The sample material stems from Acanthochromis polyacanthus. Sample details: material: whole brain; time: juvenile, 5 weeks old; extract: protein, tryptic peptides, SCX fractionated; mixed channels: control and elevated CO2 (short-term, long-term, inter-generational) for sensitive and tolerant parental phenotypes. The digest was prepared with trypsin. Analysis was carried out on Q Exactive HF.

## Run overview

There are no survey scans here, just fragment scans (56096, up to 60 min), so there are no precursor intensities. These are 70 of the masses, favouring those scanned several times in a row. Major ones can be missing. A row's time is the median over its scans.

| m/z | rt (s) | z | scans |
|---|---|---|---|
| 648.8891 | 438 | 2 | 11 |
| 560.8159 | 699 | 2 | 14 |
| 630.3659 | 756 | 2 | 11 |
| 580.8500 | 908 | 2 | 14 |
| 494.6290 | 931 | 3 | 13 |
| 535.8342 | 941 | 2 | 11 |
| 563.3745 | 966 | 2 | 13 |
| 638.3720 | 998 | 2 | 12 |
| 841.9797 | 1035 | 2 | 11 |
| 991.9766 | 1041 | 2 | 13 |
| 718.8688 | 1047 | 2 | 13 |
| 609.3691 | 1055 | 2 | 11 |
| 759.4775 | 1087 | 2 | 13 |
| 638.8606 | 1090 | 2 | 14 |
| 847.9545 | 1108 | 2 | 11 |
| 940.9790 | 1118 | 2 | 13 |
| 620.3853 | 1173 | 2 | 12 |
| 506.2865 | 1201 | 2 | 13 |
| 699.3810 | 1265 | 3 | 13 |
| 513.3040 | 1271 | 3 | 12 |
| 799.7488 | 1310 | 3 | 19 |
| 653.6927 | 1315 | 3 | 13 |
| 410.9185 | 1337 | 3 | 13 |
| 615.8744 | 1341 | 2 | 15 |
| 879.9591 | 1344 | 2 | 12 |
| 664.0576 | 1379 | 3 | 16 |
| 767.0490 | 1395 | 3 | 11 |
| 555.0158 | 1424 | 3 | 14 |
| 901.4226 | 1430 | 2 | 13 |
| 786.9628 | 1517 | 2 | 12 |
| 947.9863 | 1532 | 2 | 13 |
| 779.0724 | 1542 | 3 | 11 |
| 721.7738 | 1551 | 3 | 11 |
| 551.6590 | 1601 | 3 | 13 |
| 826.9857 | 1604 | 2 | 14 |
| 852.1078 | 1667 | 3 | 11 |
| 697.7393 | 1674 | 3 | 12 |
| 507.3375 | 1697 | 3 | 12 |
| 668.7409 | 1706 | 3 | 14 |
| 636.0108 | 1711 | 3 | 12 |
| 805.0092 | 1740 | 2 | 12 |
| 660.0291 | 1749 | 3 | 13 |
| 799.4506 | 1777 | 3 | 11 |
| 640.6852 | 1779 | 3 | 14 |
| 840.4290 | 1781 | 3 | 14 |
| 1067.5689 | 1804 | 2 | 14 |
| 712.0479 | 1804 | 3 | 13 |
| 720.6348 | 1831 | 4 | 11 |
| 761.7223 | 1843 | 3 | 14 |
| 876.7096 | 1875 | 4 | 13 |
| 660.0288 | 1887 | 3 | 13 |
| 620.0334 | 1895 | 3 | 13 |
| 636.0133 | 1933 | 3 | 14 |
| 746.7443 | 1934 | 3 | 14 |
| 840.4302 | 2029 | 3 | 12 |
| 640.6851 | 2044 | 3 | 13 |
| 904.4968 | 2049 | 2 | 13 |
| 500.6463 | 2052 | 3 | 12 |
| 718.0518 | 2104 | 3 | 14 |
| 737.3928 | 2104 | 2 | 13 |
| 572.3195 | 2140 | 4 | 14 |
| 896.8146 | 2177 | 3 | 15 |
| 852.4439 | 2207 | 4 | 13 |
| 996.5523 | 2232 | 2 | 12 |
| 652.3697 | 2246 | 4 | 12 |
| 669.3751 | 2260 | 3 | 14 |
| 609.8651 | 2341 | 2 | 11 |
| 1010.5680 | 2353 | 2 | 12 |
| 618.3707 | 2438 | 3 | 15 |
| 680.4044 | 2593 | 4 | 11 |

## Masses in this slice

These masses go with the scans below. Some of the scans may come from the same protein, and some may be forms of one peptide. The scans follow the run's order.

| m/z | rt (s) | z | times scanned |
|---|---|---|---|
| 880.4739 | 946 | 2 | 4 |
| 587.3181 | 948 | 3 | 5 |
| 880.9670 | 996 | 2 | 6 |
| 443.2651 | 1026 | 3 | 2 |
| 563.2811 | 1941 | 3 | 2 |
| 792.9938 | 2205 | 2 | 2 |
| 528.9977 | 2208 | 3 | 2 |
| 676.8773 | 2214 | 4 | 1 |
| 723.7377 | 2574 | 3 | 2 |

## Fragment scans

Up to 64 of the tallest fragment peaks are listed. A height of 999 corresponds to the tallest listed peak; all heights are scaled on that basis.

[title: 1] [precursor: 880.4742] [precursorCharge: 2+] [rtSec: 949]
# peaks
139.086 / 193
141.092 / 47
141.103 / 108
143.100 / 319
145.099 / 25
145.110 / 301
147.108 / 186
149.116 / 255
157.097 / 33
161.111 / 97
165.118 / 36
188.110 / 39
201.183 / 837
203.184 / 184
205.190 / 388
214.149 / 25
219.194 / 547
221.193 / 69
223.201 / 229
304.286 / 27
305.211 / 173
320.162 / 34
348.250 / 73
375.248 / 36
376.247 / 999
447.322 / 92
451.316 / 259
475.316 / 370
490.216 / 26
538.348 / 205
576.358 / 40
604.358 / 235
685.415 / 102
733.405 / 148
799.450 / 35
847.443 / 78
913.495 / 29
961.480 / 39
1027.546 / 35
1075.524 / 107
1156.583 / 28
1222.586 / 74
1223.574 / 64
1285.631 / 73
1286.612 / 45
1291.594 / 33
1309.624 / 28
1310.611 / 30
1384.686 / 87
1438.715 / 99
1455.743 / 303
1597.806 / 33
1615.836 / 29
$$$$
Fragment assignments: 451.316: y1; 538.348: y2; 685.415: y3; 799.450: y5; 913.495: y6; 847.443: b4; 961.480: b5; 1075.524: b7; 1222.586: b8; 1309.624: b9; 1291.594: b9-H2O; 305.211: tag ion
Suggested sequence: [iTRAQ8plex]-FTM[Oxidation]FNGGFSK[iTRAQ8plex]
Estimated confidence: 35%
From: Manganese-dependent ADP-ribose/CDP-alcohol diphosphatase (A0A3Q1EFG8), if the peptide is right

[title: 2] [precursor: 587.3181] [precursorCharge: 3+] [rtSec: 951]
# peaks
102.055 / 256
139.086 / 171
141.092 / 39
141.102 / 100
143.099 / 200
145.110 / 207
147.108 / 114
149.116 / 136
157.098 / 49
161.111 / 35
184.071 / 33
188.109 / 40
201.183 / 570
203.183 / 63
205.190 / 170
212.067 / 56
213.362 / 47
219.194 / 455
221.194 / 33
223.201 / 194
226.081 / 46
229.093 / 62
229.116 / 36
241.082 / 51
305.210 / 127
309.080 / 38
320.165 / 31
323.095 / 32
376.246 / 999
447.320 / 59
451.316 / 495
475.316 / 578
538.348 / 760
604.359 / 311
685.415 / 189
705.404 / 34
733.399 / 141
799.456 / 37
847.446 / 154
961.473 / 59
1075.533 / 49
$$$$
Fragment assignments: 451.316: y1; 538.348: y2; 685.415: y3; 799.456: y5; 961.473: b5; 229.093: int. NGG; 305.210: tag ion
Suggested sequence: [iTRAQ8plex]-FTM[Oxidation]FNGGFSK[iTRAQ8plex]
Estimated confidence: 55%
From: Manganese-dependent ADP-ribose/CDP-alcohol diphosphatase (A0A3Q1EFG8), if the peptide is right

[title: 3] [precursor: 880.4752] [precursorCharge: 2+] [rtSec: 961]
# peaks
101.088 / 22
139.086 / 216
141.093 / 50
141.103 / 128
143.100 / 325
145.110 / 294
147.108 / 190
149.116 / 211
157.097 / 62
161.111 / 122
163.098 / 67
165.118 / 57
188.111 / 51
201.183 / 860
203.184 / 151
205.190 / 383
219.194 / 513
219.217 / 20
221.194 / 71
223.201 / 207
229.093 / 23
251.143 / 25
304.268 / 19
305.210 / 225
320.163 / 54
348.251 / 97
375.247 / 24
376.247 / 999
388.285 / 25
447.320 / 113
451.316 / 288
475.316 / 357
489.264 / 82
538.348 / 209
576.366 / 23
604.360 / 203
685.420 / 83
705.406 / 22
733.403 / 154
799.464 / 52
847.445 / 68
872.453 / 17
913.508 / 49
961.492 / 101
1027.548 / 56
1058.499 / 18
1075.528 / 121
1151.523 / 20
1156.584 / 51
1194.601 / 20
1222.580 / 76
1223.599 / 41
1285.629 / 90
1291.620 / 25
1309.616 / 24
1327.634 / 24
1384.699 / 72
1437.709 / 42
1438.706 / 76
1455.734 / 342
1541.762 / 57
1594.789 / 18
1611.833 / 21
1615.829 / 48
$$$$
Fragment assignments: 451.316: y1; 538.348: y2; 685.420: y3; 799.464: y5; 913.508: y6; 847.445: b4; 961.492: b5; 1075.528: b7; 1222.580: b8; 1309.616: b9; 1058.499: b7-NH3; 1291.620: b9-H2O; 1194.601: a8
Suggested sequence: [iTRAQ8plex]-FTM[Oxidation]FNGGFSK[iTRAQ8plex]
Estimated confidence: 30%
From: Manganese-dependent ADP-ribose/CDP-alcohol diphosphatase (A0A3Q1EFG8), if the peptide is right

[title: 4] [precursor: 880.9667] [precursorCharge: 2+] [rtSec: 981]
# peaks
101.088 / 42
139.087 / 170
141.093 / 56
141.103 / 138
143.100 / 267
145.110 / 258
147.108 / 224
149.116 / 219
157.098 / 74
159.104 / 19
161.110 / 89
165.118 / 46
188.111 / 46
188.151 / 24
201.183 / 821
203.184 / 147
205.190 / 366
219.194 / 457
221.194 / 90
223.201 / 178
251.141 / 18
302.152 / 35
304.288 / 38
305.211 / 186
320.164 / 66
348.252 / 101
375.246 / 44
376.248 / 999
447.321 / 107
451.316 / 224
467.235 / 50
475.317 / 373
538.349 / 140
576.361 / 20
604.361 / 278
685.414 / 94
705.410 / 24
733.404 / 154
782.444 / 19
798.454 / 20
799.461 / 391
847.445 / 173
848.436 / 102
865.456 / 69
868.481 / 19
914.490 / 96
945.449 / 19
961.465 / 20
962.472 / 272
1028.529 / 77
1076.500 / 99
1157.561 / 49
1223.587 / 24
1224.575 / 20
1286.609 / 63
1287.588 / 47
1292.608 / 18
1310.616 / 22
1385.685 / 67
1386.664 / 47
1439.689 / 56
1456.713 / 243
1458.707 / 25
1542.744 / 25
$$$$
Fragment assignments: 451.316: y1; 538.349: y2; 685.414: y3; 799.461: y5; 914.490: y6; 847.445: b4; 962.472: b5; 1076.500: b7; 1223.587: b8; 1310.616: b9; 782.444: y5-NH3; 945.449: b5-NH3; 1292.608: b9-H2O; 305.211: tag ion
Suggested sequence: [iTRAQ8plex]-FTM[Oxidation]FN[Deamidated]GGFSK[iTRAQ8plex]
Estimated confidence: 60%
From: Manganese-dependent ADP-ribose/CDP-alcohol diphosphatase (A0A3Q1EFG8), if the peptide is right

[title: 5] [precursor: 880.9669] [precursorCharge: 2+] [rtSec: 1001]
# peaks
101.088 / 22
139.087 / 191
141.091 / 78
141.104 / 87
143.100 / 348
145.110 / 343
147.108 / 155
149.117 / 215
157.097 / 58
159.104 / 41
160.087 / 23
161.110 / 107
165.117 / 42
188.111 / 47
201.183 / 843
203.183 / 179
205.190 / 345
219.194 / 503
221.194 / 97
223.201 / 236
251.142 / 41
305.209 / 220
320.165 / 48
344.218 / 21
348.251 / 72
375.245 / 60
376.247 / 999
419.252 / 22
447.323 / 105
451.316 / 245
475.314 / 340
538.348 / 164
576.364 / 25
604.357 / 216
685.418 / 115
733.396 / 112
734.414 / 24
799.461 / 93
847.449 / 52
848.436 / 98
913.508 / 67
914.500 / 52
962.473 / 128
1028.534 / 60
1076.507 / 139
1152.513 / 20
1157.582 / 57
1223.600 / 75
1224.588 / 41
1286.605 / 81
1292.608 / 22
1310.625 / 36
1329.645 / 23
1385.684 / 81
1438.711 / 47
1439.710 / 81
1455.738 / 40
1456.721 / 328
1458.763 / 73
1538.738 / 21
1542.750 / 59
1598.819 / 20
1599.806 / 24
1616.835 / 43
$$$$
Fragment assignments: 451.316: y1; 538.348: y2; 685.418: y3; 799.461: y5; 914.500: y6; 847.449: b4; 962.473: b5; 1076.507: b7; 1310.625: b9; 1292.608: b9-H2O
Suggested sequence: [iTRAQ8plex]-FTM[Oxidation]FN[Deamidated]GGFSK[iTRAQ8plex]
Estimated confidence: 65%
From: Manganese-dependent ADP-ribose/CDP-alcohol diphosphatase (A0A3Q1EFG8), if the peptide is right

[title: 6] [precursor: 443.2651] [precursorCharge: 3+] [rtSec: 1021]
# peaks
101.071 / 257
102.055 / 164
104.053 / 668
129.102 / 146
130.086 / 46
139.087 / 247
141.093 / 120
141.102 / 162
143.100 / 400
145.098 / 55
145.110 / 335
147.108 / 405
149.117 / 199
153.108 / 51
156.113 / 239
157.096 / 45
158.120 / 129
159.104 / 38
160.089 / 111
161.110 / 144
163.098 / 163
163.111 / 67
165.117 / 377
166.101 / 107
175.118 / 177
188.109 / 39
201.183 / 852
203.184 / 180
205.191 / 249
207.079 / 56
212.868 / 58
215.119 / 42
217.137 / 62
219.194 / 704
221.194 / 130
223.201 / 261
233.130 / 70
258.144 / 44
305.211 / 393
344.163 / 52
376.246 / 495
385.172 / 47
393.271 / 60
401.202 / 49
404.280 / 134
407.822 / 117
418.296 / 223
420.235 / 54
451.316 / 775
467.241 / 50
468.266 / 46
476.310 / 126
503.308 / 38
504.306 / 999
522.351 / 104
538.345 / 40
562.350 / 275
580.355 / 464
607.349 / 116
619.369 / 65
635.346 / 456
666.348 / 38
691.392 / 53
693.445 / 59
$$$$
Fragment assignments: no assignments
Suggested sequence: unassigned

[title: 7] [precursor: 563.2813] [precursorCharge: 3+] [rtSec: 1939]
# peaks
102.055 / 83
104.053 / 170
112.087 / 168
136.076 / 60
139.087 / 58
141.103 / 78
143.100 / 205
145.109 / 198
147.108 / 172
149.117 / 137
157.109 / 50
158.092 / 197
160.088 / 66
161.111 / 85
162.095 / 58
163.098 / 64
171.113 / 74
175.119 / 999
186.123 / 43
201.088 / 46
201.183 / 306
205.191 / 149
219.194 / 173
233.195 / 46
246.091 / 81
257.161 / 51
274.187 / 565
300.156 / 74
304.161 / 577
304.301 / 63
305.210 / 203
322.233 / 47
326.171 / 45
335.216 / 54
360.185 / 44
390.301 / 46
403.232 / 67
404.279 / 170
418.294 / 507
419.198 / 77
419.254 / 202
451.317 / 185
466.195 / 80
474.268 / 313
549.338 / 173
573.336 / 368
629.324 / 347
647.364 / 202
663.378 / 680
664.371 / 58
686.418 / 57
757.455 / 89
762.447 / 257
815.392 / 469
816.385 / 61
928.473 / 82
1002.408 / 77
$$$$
Fragment assignments: no assignments
Suggested sequence: no reliable match
Seems to contain ions of: [iTRAQ8plex]-IMNVIGEPIDER (3+, m/z 563.98): 175.119: y1; 304.161: y2; 549.338: b2; 629.324: y5; 663.378: b3; 762.447: b4; 815.392: y7; 928.473: y8

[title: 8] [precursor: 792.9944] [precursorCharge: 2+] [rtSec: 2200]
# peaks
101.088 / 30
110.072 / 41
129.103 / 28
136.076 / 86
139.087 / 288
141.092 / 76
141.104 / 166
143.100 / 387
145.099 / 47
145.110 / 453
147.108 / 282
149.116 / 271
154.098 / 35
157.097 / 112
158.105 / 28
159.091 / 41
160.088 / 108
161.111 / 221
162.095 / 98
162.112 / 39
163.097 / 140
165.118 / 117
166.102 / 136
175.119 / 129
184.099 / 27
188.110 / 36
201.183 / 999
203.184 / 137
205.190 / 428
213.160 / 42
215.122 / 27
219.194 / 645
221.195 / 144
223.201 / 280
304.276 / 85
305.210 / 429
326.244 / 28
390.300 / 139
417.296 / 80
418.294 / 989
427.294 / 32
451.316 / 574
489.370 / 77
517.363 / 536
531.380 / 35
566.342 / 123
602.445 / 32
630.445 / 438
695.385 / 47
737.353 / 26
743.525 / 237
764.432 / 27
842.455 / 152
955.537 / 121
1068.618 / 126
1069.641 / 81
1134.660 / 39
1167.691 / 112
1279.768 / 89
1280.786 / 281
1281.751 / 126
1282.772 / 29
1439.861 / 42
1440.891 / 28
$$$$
Fragment assignments: 451.316: y1; 566.342: y2; 695.385: y3; 842.455: y4; 955.537: y5; 1068.618: y6; 1167.691: y7; 418.294: b1; 517.363: b2; 630.445: b3; 743.525: b4; 1134.660: b7; 390.300: a1; 489.370: a2; 602.445: a3; 326.244: int. VLI; 305.210: tag ion
Suggested sequence: [iTRAQ8plex]-LVLIFEDK[iTRAQ8plex]
Estimated confidence: 99%
From: Allograft inflammatory factor 1-like (A0A3Q1ERR1)

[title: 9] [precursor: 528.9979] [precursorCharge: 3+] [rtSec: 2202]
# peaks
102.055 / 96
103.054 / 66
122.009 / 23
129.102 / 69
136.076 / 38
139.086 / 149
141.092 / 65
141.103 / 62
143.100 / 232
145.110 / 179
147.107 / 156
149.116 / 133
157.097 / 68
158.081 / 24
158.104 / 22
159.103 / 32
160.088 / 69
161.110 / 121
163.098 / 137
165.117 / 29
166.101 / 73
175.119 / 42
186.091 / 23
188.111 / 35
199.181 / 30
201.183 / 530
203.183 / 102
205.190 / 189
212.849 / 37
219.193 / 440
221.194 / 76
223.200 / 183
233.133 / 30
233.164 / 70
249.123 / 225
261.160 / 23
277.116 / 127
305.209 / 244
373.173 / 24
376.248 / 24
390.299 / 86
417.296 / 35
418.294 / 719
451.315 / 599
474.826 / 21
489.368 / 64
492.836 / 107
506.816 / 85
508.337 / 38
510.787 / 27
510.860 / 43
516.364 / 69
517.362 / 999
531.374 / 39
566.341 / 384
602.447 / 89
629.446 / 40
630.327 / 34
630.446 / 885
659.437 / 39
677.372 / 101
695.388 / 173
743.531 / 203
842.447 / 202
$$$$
The same neutral mass as scan 8, in a different charge state and at about the same time. Shared peaks include that scan's b1, b2, b3, b4, y1, y2, y3 and y4.
Fragment assignments: 451.315: y1; 566.341: y2; 695.388: y3; 842.447: y4; 418.294: b1; 517.362: b2; 630.446: b3; 743.531: b4; 677.372: y3-H2O; 390.299: a1; 489.368: a2; 602.447: a3; 233.164: int. IF-CO; 249.123: int. FE-CO; 261.160: int. IF; 277.116: int. FE; 102.055: imm. E; 305.209: tag ion
Suggested sequence: [iTRAQ8plex]-LVLIFEDK[iTRAQ8plex]
Estimated confidence: 99%
From: Allograft inflammatory factor 1-like (A0A3Q1ERR1)

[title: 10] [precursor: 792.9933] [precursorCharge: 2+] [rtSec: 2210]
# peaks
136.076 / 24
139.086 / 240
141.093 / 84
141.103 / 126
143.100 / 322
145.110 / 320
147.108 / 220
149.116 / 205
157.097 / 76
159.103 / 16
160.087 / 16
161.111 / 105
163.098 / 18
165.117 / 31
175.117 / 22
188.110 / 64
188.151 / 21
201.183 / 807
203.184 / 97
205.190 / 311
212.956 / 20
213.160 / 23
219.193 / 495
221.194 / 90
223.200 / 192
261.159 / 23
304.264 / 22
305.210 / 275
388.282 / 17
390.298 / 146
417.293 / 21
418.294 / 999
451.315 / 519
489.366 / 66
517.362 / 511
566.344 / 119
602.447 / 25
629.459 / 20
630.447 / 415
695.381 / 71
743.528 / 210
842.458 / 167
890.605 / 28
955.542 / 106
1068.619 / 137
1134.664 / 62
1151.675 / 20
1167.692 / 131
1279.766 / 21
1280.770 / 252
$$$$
Same neutral mass as scan 9, at another charge and at about the same time. The peaks in common include that scan's b1, b2, b3, b4, y1, y2, y3 and y4.
Fragment assignments: 451.315: y1; 566.344: y2; 695.381: y3; 842.458: y4; 955.542: y5; 1068.619: y6; 1167.692: y7; 418.294: b1; 517.362: b2; 630.447: b3; 743.528: b4; 890.605: b5; 1134.664: b7; 390.298: a1; 489.366: a2; 602.447: a3; 213.160: int. VL; 261.159: int. IF; 305.210: tag ion
Suggested sequence: [iTRAQ8plex]-LVLIFEDK[iTRAQ8plex]
Estimated confidence: 99%
From: Allograft inflammatory factor 1-like (A0A3Q1ERR1)

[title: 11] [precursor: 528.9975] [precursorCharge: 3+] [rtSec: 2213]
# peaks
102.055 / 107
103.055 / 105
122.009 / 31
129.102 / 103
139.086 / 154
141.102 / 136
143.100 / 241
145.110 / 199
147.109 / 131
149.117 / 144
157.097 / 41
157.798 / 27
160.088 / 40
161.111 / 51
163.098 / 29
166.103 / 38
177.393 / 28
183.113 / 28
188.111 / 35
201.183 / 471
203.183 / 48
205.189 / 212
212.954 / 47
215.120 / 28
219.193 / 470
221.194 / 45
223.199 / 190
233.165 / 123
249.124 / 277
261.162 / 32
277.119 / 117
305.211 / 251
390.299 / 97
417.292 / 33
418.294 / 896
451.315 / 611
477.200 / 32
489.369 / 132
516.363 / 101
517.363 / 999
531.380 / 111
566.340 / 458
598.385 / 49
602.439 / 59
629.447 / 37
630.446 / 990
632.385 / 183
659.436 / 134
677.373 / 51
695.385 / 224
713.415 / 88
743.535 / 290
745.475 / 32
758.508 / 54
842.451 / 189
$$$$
Same precursor as scan 9 and at about the same time. Recurring here: that scan's b1, b2, b3, b4, y1, y2, y3 and y4.
Fragment assignments: 451.315: y1; 566.340: y2; 695.385: y3; 842.451: y4; 418.294: b1; 517.363: b2; 630.446: b3; 743.535: b4; 677.373: y3-H2O; 390.299: a1; 489.369: a2; 249.124: int. FE-CO; 277.119: int. FE; 102.055: imm. E; 305.211: tag ion
Suggested sequence: [iTRAQ8plex]-LVLIFEDK[iTRAQ8plex]
Estimated confidence: 99%
From: Allograft inflammatory factor 1-like (A0A3Q1ERR1)

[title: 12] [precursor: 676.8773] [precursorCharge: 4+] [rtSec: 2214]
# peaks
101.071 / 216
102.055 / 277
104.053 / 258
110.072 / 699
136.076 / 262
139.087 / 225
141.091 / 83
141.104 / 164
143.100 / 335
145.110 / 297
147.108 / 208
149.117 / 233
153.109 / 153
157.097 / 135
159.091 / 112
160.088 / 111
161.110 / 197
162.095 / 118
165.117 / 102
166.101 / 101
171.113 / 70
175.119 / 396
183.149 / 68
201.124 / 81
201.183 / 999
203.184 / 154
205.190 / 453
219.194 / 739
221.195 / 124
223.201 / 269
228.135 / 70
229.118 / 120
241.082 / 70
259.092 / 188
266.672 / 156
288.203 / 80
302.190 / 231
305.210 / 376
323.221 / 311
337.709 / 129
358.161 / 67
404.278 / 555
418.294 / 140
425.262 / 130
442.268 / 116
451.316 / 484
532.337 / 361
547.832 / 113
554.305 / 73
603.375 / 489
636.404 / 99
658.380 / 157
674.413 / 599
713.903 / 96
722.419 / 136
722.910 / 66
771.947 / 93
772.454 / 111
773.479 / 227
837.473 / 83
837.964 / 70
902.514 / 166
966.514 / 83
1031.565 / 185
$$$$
Fragment assignments: 175.119: y1; 288.203: y2; 425.262: y3; 554.305: y4; 658.380: y8++; 722.419: y9++; 771.947: y10++; 837.473: y11++; 966.514: y13++; 404.278: b1; 532.337: b2; 603.375: b3; 674.413: b4; 773.479: b5; 902.514: b6; 1031.565: b7; 713.903: y9-NH3++; 358.161: int. VEE; 101.071: imm. Q; 102.055: imm. E; 104.053: imm. M; 110.072: imm. H; 305.210: tag ion; 772.454: y10++ 13C
Suggested sequence: [iTRAQ8plex]-VQAAVEEMVQSLEK[iTRAQ8plex]EHIR
Estimated confidence: 99%
From: Protein FAM136A (A0A3Q1I238)

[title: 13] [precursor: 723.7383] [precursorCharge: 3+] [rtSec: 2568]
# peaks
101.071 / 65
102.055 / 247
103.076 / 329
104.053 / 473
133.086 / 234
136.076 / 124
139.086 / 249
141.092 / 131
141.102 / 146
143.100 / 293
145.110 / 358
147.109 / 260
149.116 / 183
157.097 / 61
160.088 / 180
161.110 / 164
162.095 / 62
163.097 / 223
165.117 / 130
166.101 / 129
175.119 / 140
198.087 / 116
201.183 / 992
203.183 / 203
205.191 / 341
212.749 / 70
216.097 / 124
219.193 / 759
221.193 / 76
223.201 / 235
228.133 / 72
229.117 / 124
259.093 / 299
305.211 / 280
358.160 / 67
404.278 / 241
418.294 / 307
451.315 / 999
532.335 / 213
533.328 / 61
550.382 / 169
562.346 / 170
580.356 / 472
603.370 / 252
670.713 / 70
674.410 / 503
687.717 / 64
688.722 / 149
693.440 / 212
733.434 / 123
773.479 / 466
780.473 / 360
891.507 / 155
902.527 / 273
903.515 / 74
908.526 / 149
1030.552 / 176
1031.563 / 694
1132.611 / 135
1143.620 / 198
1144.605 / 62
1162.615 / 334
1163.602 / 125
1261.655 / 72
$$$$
Relative to scan 12, this peptide measures about 535.29 Da lighter. Shared peaks include scan 12's b1, b2, b3, b4, b5, b6 and b7.
Fragment assignments: 451.315: y1; 580.356: y2; 693.440: y3; 780.473: y4; 908.526: y5; 404.278: b1; 532.335: b2; 603.370: b3; 674.410: b4; 773.479: b5; 902.527: b6; 1031.563: b7; 1162.615: b8; 1261.655: b9; 562.346: y2-H2O; 891.507: y5-NH3; 1144.605: b8-H2O; 198.087: int. QS-H2O; 216.097: int. QS; 228.133: int. VQ; 229.117: int. VE; 259.093: int. EE; 358.160: int. VEE; 101.071: imm. Q; 102.055: imm. E; 104.053: imm. M; 305.211: tag ion
Suggested sequence: [iTRAQ8plex]-VQAAVEEMVQSLEK[iTRAQ8plex]
Estimated confidence: 99%
From: Protein FAM136A (A0A3Q1I238)

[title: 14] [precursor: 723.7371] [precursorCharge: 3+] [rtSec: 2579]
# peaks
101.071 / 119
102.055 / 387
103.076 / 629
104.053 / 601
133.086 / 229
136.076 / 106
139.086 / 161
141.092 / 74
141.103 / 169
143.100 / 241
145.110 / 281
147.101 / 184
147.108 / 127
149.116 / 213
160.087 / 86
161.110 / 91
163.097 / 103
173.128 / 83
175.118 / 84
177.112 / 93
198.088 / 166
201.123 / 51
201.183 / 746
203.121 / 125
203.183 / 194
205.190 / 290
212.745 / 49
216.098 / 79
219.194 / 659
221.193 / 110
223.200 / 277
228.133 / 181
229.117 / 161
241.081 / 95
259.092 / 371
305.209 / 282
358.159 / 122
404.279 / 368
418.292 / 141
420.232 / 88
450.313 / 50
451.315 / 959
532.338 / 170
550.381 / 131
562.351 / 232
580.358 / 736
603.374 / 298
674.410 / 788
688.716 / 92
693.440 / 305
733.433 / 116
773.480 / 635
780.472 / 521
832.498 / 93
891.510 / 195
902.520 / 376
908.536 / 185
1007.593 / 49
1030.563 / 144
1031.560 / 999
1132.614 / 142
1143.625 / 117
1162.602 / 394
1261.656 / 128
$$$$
Same precursor as scan 13 and at about the same time. The peaks in common include scan 13's b6, b7, b8, y1, y2, y3, y4 and y5.
Fragment assignments: 451.315: y1; 580.358: y2; 693.440: y3; 780.472: y4; 908.536: y5; 1007.593: y6; 404.279: b1; 532.338: b2; 603.374: b3; 674.410: b4; 773.480: b5; 902.520: b6; 1031.560: b7; 1162.602: b8; 562.351: y2-H2O; 891.510: y5-NH3; 173.128: int. SL-CO; 198.088: int. QS-H2O; 201.123: int. SL; 216.098: int. QS; 228.133: int. VQ; 229.117: int. VE; 241.081: int. EE-H2O; 259.092: int. EE; 358.159: int. VEE; 101.071: imm. Q; 102.055: imm. E; 104.053: imm. M; 305.209: tag ion
Suggested sequence: [iTRAQ8plex]-VQAAVEEMVQSLEK[iTRAQ8plex]
Estimated confidence: 99%
From: Protein FAM136A (A0A3Q1I238)

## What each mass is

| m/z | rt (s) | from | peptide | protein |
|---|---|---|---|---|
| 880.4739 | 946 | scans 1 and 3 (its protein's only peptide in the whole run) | [iTRAQ8plex]-FTM[Oxidation]FNGGFSK[iTRAQ8plex] (only a guess) | Manganese-dependent ADP-ribose/CDP-alcohol diphosphatase (A0A3Q1EFG8), if the peptide is right (rests on one peptide) |
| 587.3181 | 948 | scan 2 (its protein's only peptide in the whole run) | [iTRAQ8plex]-FTM[Oxidation]FNGGFSK[iTRAQ8plex] (uncertain) | Manganese-dependent ADP-ribose/CDP-alcohol diphosphatase (A0A3Q1EFG8), if the peptide is right (rests on one peptide) |
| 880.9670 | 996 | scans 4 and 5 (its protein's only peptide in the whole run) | [iTRAQ8plex]-FTM[Oxidation]FN[Deamidated]GGFSK[iTRAQ8plex] (uncertain) | Manganese-dependent ADP-ribose/CDP-alcohol diphosphatase (A0A3Q1EFG8), if the peptide is right (rests on one peptide) |
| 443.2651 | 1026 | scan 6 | unknown | - |
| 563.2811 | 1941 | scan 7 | unknown | - |
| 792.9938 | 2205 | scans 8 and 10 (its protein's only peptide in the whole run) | [iTRAQ8plex]-LVLIFEDK[iTRAQ8plex] | Allograft inflammatory factor 1-like (A0A3Q1ERR1) (rests on one peptide) |
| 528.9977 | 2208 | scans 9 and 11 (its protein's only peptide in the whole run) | [iTRAQ8plex]-LVLIFEDK[iTRAQ8plex] | Allograft inflammatory factor 1-like (A0A3Q1ERR1) (rests on one peptide) |
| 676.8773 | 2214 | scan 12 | [iTRAQ8plex]-VQAAVEEMVQSLEK[iTRAQ8plex]EHIR | Protein FAM136A (A0A3Q1I238) |
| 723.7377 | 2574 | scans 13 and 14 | [iTRAQ8plex]-VQAAVEEMVQSLEK[iTRAQ8plex] | Protein FAM136A (A0A3Q1I238) |

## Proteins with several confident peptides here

- Scans 12, 13 and 14: 2 peptides of Protein FAM136A (A0A3Q1I238). These scans cover residues 9-26 of its 138 residues.